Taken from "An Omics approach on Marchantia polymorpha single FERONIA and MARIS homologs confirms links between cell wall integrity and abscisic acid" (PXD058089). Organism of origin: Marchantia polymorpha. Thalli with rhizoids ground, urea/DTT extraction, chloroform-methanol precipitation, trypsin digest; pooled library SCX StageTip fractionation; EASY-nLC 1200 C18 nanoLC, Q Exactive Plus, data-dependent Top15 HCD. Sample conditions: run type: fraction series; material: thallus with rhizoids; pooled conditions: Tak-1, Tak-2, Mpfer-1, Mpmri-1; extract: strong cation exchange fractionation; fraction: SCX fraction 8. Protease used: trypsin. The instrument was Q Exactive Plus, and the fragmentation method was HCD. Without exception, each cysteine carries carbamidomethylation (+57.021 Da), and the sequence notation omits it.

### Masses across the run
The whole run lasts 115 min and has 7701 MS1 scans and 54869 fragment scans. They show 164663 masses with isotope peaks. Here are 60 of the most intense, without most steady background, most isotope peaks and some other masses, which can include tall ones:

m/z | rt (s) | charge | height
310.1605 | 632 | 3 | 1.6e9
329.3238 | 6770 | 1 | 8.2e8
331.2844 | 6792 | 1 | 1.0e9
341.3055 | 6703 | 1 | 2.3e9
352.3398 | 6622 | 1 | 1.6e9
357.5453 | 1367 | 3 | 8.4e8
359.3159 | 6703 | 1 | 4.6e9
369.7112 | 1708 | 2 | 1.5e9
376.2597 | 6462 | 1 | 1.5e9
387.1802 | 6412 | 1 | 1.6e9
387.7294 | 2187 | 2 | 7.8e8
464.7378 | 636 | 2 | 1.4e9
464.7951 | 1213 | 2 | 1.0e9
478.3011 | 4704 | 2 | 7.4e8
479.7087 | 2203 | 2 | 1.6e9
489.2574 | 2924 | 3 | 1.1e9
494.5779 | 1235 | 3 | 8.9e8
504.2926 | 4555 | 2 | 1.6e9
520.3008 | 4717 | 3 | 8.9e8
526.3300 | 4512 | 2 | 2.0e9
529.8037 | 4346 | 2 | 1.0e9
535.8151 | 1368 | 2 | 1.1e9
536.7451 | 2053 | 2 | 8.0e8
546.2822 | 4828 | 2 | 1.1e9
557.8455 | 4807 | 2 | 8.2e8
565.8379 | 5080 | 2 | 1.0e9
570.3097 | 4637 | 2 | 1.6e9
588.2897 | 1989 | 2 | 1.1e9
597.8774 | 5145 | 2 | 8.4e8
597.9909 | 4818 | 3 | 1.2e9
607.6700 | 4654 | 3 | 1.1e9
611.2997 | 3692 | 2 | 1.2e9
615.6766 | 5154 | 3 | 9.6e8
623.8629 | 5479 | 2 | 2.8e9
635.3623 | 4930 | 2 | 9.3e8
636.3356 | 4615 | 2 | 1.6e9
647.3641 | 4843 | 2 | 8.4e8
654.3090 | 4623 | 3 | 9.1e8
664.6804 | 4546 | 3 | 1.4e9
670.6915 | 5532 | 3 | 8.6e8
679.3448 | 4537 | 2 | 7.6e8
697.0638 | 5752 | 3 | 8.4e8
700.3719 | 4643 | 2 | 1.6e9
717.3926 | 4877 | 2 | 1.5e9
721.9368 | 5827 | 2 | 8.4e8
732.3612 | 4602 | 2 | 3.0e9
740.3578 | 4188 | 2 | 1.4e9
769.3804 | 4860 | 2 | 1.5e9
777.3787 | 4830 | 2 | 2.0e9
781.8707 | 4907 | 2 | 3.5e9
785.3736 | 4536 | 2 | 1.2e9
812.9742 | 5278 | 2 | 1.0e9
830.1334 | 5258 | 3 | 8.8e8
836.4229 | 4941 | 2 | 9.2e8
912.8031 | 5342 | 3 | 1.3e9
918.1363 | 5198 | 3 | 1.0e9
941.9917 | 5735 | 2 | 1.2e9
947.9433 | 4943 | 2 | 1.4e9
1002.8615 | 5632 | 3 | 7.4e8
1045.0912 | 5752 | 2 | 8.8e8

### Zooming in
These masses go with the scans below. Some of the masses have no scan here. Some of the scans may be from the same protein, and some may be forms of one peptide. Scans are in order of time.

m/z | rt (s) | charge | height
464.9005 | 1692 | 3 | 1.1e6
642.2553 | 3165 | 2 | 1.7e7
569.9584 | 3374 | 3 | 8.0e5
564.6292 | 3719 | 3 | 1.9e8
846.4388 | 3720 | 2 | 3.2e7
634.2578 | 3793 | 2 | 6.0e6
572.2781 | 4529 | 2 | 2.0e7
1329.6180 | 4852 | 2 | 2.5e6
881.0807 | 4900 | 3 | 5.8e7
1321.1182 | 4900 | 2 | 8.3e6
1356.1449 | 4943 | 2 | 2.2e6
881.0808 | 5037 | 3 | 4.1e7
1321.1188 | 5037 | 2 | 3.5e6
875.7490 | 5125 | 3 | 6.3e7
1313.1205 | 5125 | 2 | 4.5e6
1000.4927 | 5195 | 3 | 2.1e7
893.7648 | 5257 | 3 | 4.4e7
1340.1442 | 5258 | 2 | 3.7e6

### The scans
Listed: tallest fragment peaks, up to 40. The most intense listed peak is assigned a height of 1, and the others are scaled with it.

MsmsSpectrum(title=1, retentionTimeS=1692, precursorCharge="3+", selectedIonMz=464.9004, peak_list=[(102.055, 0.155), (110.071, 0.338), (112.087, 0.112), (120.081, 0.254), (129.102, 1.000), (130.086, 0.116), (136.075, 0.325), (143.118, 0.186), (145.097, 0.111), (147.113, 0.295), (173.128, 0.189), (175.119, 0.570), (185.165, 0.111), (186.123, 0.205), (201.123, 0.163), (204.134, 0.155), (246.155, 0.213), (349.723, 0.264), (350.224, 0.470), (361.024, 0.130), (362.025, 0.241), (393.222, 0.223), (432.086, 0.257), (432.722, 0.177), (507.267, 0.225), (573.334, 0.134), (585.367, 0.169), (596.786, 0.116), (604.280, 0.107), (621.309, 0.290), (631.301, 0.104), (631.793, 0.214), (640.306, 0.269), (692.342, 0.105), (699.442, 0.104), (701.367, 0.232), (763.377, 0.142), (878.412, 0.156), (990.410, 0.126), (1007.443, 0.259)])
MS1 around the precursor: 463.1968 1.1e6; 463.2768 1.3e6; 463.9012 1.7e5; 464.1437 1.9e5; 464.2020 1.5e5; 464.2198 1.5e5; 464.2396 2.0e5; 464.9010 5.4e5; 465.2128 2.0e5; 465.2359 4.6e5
Candidate: ISGKEDAANNFAR
Conf.: near certain, 99%
Fragment annotation: {"175.119": "y1", "621.309": "y5", "640.306": "y12^2+", "1007.443": "y9", "120.081": "imm(F)", "507.267": "y4", "393.222": "y3", "631.793": "y12-17^2+", "246.155": "y2", "186.123": "int GK", "173.128": "a2", "201.123": "b2", "878.412": "y8", "102.055": "imm(E)", "763.377": "y7", "990.410": "y9-17", "596.786": "y11^2+", "112.087": "imm(R-17)", "604.280": "y5-17", "692.342": "y6", "631.301": "y12-18^2+"}

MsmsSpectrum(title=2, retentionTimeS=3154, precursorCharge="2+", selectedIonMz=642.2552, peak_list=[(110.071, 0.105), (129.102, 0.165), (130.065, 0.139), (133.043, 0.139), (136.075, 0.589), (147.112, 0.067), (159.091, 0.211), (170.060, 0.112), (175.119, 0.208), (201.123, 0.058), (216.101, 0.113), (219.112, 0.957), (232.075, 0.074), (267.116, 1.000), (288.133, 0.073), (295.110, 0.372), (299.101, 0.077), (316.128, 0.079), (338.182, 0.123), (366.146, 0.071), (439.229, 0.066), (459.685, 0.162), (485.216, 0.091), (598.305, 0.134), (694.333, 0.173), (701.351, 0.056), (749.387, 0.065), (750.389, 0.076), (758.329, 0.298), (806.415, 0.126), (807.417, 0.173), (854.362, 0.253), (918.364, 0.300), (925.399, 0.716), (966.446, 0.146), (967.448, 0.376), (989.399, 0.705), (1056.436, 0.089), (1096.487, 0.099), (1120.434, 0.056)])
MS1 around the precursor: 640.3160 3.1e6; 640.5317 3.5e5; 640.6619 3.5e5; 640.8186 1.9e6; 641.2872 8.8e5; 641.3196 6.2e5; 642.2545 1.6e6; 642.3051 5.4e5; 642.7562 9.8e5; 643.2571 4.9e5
Candidate: YMACCLM(+15.99)YR
Conf.: near certain, 99%
Fragment annotation: {"267.116": "a2", "925.399": "y7-64", "989.399": "y7", "136.075": "imm(Y)", "295.110": "b2", "918.364": "y6", "758.329": "y5", "854.362": "y6-64", "175.119": "y1", "694.333": "y5-64", "459.685": "y6^2+", "133.043": "imm(C(cam))", "598.305": "y4", "338.182": "y2", "485.216": "y3", "1056.436": "y8-64", "232.075": "int AC", "366.146": "b3", "1120.434": "y8"}

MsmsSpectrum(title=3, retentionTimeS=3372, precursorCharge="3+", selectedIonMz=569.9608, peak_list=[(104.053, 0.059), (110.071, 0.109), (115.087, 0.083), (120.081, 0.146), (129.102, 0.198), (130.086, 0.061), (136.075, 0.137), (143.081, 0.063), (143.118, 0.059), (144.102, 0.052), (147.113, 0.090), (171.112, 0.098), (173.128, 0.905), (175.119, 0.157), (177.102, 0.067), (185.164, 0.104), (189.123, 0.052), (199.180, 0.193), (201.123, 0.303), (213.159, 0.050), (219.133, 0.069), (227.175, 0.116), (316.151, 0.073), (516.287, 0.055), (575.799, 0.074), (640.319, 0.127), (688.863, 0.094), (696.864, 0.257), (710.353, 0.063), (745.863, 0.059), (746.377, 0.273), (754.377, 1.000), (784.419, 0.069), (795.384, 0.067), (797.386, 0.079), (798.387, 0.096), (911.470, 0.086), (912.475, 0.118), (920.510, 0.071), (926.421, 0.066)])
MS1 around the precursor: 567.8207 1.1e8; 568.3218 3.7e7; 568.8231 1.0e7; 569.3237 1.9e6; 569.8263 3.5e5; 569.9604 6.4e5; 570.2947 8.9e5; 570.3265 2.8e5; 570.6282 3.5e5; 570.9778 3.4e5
Candidate: SLDIERP(+15.99)TYTNLNR
Conf.: toss-up, 50%
Alternative assignments: none of these (toss-up, 50%)
Fragment annotation: {"754.377": "y12^2+", "173.128": "a2", "201.123": "b2", "696.864": "y11^2+", "175.119": "y1", "136.075": "imm(Y)", "640.319": "y10^2+", "575.799": "y9^2+", "316.151": "b3", "710.353": "b12^2+", "745.863": "y12-17^2+", "516.287": "y4"}

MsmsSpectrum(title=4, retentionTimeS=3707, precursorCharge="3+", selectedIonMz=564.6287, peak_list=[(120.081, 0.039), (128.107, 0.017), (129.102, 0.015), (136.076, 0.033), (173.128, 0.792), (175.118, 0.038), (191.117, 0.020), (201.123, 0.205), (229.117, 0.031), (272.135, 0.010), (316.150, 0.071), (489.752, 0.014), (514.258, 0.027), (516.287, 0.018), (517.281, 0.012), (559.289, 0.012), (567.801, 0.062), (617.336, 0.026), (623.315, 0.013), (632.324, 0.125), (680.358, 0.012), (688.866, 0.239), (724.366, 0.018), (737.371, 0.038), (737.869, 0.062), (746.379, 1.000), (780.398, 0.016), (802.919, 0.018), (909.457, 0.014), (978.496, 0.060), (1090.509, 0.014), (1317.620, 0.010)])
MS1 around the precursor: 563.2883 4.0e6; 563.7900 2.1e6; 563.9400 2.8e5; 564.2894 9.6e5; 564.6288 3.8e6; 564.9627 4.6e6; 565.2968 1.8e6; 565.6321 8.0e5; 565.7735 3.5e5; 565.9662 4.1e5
Candidate: SLDIERPTYTNLNR
Conf.: near certain, 99%
Fragment annotation: {"746.379": "y12^2+", "173.128": "a2", "688.866": "y11^2+", "201.123": "b2", "632.324": "y10^2+", "316.150": "b3", "567.801": "y9^2+", "737.869": "y12-17^2+", "978.496": "y8", "737.371": "y12-18^2+", "175.118": "y1", "136.076": "imm(Y)", "229.117": "int LD", "514.258": "int DIER", "617.336": "y5", "802.919": "y13^2+", "516.287": "y4", "780.398": "y6", "489.752": "y8^2+", "623.315": "y10-18^2+", "680.358": "y11-17^2+", "559.289": "y9-17^2+", "272.135": "y2-17"}

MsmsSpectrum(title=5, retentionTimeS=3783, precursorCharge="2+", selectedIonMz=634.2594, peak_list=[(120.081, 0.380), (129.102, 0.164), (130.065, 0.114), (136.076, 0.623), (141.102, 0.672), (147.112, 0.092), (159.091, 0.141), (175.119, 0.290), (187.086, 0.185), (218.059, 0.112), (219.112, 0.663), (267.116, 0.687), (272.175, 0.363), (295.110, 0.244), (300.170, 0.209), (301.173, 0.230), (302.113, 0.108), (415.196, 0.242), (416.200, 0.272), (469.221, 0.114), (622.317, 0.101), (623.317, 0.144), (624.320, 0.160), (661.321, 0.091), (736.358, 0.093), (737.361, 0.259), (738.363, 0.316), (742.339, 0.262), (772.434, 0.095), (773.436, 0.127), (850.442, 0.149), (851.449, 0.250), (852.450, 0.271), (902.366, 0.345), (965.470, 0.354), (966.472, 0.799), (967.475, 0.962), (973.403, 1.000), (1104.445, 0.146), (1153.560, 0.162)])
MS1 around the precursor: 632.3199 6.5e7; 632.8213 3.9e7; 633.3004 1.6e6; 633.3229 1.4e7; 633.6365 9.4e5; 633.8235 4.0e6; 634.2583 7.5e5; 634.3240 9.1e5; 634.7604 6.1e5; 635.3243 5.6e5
Against scan 2, this peptide measures about 15.99 Da lighter. Shared peaks include that scan's b2 and y1. Moved by the same mass: that scan's y3 to 469.221, y5 to 742.339, y6 to 902.366, y7 to 973.403, y8 to 1104.445.
Candidate: YMACCLMYR
Conf.: near certain, 99%
Fragment annotation: {"973.403": "y7", "267.116": "a2", "136.076": "imm(Y)", "902.366": "y6", "175.119": "y1", "742.339": "y5", "295.110": "b2", "1104.445": "y8", "469.221": "y3"}

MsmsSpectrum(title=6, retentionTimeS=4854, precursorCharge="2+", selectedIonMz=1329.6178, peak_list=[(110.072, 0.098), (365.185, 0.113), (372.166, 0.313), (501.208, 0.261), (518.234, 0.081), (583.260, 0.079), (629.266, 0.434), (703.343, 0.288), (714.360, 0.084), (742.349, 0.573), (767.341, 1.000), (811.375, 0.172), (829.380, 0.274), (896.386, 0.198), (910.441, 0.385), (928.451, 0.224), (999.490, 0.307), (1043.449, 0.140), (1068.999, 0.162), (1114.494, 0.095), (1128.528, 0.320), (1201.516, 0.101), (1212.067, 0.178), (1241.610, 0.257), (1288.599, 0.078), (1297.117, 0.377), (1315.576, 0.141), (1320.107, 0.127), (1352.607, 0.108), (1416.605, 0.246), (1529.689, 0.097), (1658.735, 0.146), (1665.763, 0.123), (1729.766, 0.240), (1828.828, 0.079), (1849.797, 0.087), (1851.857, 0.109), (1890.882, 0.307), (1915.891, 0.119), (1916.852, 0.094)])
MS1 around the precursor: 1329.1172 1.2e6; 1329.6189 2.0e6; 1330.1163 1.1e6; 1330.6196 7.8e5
Candidate: AYHEQLSVAEITNSAFEPSSMM(+15.99)AK with an M+1 precursor
Conf.: very likely, 95%
Fragment annotation: {"767.341": "y7", "742.349": "b6", "629.266": "b5", "910.441": "b8-18", "1297.117": "p-64^2+", "1128.528": "b10", "372.166": "b3", "1890.882": "b17", "999.490": "b9", "703.343": "y7-64", "829.380": "b7", "501.208": "b4", "1241.610": "b11", "1416.605": "y13", "1729.766": "y16", "928.451": "b8", "896.386": "y8", "1212.067": "y22^2+", "811.375": "b7-18", "1658.735": "y15", "1315.576": "y12", "1043.449": "y9", "1320.107": "p-18^2+", "1915.891": "y18", "365.185": "y3", "1352.607": "y13-64", "1201.516": "y11", "110.072": "imm(H)", "1529.689": "y14", "1114.494": "y10", "714.360": "a6", "1828.828": "y17", "583.260": "y5"}

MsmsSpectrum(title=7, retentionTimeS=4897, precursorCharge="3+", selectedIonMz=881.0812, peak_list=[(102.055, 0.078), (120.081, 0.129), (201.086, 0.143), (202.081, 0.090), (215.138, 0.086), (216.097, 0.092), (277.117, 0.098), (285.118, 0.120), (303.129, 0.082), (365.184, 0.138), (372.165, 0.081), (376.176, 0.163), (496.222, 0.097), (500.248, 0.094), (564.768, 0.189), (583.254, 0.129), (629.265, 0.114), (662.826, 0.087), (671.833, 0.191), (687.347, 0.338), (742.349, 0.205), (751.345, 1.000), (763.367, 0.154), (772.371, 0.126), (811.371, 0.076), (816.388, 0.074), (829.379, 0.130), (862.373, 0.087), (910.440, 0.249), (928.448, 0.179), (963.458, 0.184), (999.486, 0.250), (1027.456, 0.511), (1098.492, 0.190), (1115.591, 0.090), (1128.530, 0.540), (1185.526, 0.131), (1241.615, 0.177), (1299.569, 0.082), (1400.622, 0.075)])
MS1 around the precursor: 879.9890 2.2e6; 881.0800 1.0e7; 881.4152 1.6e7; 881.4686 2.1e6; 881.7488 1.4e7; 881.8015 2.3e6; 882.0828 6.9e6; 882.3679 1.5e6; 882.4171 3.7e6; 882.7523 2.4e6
Candidate: AYHEQLSVAEITNSAFEPASMM(+15.99)AK
Conf.: very likely, 95%
Fragment annotation: {"751.345": "y7", "1128.530": "b10", "1027.456": "y9", "687.347": "y7-64", "999.486": "b9", "910.440": "b8-18", "742.349": "b6", "671.833": "b12^2+", "1098.492": "y10", "564.768": "b10^2+", "963.458": "y9-64", "928.448": "b8", "1241.615": "b11", "376.176": "y7^2+", "763.367": "b14-18^2+", "201.086": "int AE", "365.184": "y3", "1185.526": "y11", "829.379": "b7", "583.254": "y5", "120.081": "imm(F)", "772.371": "b14^2+", "285.118": "int TNS-18", "629.265": "b5", "277.117": "int FE", "496.222": "y4", "500.248": "b9^2+", "216.097": "int TN", "202.081": "int NS", "862.373": "y8-18", "662.826": "b12-18^2+", "215.138": "int IT", "303.129": "int TNS", "1299.569": "y12", "372.165": "b3", "102.055": "imm(E)", "811.371": "b7-18", "1400.622": "y13", "816.388": "y8-64"}

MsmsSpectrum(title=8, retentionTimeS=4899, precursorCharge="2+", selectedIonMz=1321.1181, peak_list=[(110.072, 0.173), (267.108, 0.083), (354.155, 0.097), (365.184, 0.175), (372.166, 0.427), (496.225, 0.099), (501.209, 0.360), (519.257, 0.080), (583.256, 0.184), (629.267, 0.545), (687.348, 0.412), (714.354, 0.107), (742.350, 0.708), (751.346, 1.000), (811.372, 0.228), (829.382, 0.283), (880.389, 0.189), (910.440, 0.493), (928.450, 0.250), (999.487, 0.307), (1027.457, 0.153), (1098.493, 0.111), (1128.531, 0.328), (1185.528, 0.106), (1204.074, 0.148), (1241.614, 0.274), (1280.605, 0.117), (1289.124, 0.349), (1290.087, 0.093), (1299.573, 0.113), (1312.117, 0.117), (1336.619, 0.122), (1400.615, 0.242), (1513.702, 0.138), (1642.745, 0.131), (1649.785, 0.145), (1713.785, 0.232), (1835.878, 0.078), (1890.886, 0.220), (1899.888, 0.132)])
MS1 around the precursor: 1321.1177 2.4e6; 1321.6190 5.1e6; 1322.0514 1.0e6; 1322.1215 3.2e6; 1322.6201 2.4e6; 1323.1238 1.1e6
The same neutral mass as scan 7, in a different charge state and at about the same time. Recurring here: scan 7's y4, y5, y7, y9, y10, y11, y12 and y13.
Candidate: AYHEQLSVAEITNSAFEPASMM(+15.99)AK
Conf.: very likely, 95%
Fragment annotation: {"751.346": "y7", "742.350": "b6", "629.267": "b5", "910.440": "b8-18", "372.166": "b3", "687.348": "y7-64", "501.209": "b4", "1289.124": "p-64^2+", "1128.531": "b10", "999.487": "b9", "829.382": "b7", "1241.614": "b11", "928.450": "b8", "1400.615": "y13", "1713.785": "y16", "811.372": "b7-18", "1890.886": "b17", "880.389": "y8", "583.256": "y5", "365.184": "y3", "110.072": "imm(H)", "1027.457": "y9", "1204.074": "y22^2+", "1649.785": "y16-64", "1513.702": "y14", "1899.888": "y18", "1642.745": "y15", "1336.619": "y13-64", "1312.117": "p-18^2+", "1299.573": "y12", "1098.493": "y10", "714.354": "a6", "1185.528": "y11", "496.225": "y4", "354.155": "b3-18", "267.108": "int HE", "519.257": "y5-64", "1835.878": "y18-64"}

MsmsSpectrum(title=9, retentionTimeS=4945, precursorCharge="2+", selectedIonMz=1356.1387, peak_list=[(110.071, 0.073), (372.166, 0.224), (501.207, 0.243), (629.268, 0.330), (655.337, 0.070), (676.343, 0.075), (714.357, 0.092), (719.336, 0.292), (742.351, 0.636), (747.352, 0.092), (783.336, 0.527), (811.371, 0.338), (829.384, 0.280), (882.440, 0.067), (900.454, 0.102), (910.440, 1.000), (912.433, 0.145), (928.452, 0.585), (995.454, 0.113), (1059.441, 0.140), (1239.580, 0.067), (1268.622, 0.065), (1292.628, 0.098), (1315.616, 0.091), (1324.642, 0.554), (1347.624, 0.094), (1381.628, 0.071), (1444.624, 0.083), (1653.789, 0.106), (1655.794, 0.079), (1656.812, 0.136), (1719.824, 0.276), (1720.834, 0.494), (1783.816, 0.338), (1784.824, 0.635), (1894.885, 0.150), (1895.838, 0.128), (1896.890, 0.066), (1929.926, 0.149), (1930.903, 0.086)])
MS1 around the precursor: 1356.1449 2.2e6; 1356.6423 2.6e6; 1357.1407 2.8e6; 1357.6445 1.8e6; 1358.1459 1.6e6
Candidate: AYHEQLSVPEITNAVFEPSSM(+15.99)M(+15.99)AK
Conf.: very likely, 90%
Fragment annotation: {"910.440": "b8-18", "742.351": "b6", "1784.824": "y16 isotope", "928.452": "b8", "783.336": "y7", "1720.834": "y16-64 isotope", "811.371": "b7-18", "1783.816": "y16", "629.268": "b5", "719.336": "y7-64", "829.384": "b7", "1719.824": "y16-64", "501.207": "b4", "372.166": "b3", "1059.441": "y9", "995.454": "y9-64", "900.454": "b16^2+", "1347.624": "p-17^2+", "714.357": "a6", "110.071": "imm(H)"}

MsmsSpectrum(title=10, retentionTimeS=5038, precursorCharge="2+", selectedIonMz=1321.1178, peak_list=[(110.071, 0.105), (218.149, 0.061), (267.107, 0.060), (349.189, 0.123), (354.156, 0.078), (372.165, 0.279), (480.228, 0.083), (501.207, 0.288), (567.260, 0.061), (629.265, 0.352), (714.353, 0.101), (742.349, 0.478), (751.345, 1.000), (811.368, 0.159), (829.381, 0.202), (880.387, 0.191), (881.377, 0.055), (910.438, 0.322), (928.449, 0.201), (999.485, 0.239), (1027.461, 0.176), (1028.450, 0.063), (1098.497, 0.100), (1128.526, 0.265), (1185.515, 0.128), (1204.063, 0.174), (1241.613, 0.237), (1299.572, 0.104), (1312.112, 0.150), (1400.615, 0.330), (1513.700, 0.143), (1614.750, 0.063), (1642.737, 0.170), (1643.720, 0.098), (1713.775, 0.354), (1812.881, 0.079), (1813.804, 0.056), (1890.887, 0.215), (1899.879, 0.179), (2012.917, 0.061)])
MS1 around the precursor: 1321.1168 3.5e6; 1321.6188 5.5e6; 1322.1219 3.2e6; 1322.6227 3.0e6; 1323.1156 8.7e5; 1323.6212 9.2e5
Candidate: AYHEQLSVAEITNSAFEPSSMMAK
Conf.: near certain, 99%
Fragment annotation: {"751.345": "y7", "742.349": "b6", "1713.775": "y16", "629.265": "b5", "1400.615": "y13", "910.438": "b8-18", "501.207": "b4", "372.165": "b3", "1128.526": "b10", "999.485": "b9", "1241.613": "b11", "1890.887": "b17", "829.381": "b7", "928.449": "b8", "880.387": "y8", "1899.879": "y18", "1027.461": "y9", "1204.063": "y22^2+", "1642.737": "y15", "811.368": "b7-18", "1312.112": "p-18^2+", "1513.700": "y14", "1185.515": "y11", "349.189": "y3", "110.071": "imm(H)", "1299.572": "y12", "714.353": "a6", "1098.497": "y10", "480.228": "y4", "354.156": "b3-18", "567.260": "y5", "218.149": "y2", "267.107": "int HE"}

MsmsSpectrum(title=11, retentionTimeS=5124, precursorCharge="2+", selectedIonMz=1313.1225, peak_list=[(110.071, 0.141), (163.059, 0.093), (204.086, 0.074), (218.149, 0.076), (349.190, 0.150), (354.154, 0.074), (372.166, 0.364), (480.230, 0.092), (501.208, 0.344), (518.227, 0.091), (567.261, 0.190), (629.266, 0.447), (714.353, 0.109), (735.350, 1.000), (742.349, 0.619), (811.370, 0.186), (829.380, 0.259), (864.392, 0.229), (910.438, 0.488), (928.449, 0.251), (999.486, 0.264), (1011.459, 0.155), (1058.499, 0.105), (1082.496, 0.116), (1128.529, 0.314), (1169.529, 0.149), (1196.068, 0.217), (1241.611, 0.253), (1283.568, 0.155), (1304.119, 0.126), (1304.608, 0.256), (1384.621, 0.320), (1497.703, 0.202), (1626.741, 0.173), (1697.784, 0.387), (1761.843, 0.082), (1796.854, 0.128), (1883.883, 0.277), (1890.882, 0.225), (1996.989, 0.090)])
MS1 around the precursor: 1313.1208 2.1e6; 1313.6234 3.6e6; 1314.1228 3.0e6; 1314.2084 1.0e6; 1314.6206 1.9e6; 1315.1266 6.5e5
Against scan 8, this peptide measures about 15.99 Da lighter. Recurring here: that scan's b5, b6, b7, b8, b9, b10, b11 and b17. Shifted by that mass: that scan's y3 to 349.190, y4 to 480.230, y5 to 567.261, y7 to 735.350, y8 to 864.392.
Candidate: AYHEQLSVAEITNSAFEPASMMAK
Conf.: near certain, 99%
Fragment annotation: {"735.350": "y7", "742.349": "b6", "910.438": "b8-18", "629.266": "b5", "1697.784": "y16", "372.166": "b3", "501.208": "b4", "1384.621": "y13", "1128.529": "b10", "1883.883": "y18", "999.486": "b9", "829.380": "b7", "1304.608": "p-17^2+", "1241.611": "b11", "928.449": "b8", "864.392": "y8", "1890.882": "b17", "1196.068": "y22^2+", "1497.703": "y14", "567.261": "y5", "811.370": "b7-18", "1626.741": "y15", "1283.568": "y12", "1011.459": "y9", "349.190": "y3", "1169.529": "y11", "110.071": "imm(H)", "1796.854": "y17", "1304.119": "p-18^2+", "1082.496": "y10", "714.353": "a6", "480.230": "y4", "1761.843": "b16", "218.149": "y2", "354.154": "b3-18"}

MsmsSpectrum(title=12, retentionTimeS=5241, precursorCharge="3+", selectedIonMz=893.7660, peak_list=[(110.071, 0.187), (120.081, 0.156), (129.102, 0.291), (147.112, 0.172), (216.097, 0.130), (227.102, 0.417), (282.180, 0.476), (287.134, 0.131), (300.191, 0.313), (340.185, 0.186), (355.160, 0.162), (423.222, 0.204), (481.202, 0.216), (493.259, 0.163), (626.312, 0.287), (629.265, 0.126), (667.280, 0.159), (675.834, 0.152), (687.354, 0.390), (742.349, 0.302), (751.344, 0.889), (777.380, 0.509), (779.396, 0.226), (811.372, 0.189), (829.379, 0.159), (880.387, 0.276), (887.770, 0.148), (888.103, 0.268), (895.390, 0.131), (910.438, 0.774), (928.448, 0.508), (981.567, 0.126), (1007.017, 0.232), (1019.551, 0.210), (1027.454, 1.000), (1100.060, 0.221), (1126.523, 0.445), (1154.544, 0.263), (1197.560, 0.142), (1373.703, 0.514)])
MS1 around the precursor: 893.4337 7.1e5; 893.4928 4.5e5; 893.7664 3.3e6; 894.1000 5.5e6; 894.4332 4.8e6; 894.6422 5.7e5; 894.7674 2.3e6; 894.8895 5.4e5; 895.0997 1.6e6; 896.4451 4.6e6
Compared with scan 9, the neutral mass is about 31.99 Da lighter. Recurring here: scan 9's b5, b6, b7 and b8. Shifted by that mass: scan 9's y7 to 751.344, y9 to 1027.454.
Candidate: AYHEQLSVPEITNAVFEPSSMMAK
Conf.: very likely, 90%
Fragment annotation: {"1027.454": "y9", "751.344": "y7", "910.438": "b8-18", "777.380": "b14^2+", "928.448": "b8", "282.180": "int LSV-18", "1126.523": "y10", "227.102": "int PE", "300.191": "int LSV", "742.349": "b6", "129.102": "y1-18", "626.312": "int PEITNA", "880.387": "y8", "1154.544": "b10", "811.372": "b7-18", "110.071": "imm(H)", "340.185": "int PEI", "147.112": "y1", "829.379": "b7", "120.081": "imm(F)", "675.834": "b12-18^2+", "1197.560": "y11", "287.134": "int TNA", "216.097": "int TN", "629.265": "b5"}

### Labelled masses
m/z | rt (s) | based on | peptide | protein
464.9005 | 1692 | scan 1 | ISGKEDAANNFAR | Tubulin alpha chain (A0A176W312)
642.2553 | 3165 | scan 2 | YMACCLM(+15.99)YR | Tubulin alpha chain (A0A176W312)
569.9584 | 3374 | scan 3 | SLDIERP(+15.99)TYTNLNR (only a guess) | Tubulin alpha chain (A0A176W312), if the peptide is right
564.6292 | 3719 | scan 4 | SLDIERPTYTNLNR | Tubulin alpha chain (A0A176W312)
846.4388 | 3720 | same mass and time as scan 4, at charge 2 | SLDIERPTYTNLNR | Tubulin alpha chain (A0A176W312)
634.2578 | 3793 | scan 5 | YMACCLMYR | Tubulin alpha chain (A0A176W312)
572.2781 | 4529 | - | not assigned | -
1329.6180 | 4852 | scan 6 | AYHEQLSVAEITNSAFEPSSMM(+15.99)AK with an M+1 precursor | Tubulin alpha chain (A0A176W312)
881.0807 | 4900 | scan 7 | AYHEQLSVAEITNSAFEPASMM(+15.99)AK | a variant or close relative of Tubulin alpha chain (A0A176W312)
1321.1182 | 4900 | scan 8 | AYHEQLSVAEITNSAFEPASMM(+15.99)AK | a variant or close relative of Tubulin alpha chain (A0A176W312)
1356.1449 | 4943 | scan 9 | AYHEQLSVPEITNAVFEPSSM(+15.99)M(+15.99)AK | a variant or close relative of Tubulin alpha chain (A0A176W312)
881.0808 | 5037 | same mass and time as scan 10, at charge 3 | AYHEQLSVAEITNSAFEPSSMMAK | Tubulin alpha chain (A0A176W312)
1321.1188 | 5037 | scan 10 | AYHEQLSVAEITNSAFEPSSMMAK | Tubulin alpha chain (A0A176W312)
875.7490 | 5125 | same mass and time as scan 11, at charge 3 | AYHEQLSVAEITNSAFEPASMMAK | a variant or close relative of Tubulin alpha chain (A0A176W312)
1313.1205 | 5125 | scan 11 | AYHEQLSVAEITNSAFEPASMMAK | a variant or close relative of Tubulin alpha chain (A0A176W312)
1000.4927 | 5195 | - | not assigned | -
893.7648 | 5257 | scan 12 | AYHEQLSVPEITNAVFEPSSMMAK | a variant or close relative of Tubulin alpha chain (A0A176W312)
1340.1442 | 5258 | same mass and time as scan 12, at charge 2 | AYHEQLSVPEITNAVFEPSSMMAK | a variant or close relative of Tubulin alpha chain (A0A176W312)

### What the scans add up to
- Scans 1, 2, 4, 5, 6, 7, 8, 9, 10, 11 and 12: 6 peptides of Tubulin alpha chain (AXG93_3911s1160, A0A176W312) or of its close relatives. Scan 3 may belong here too.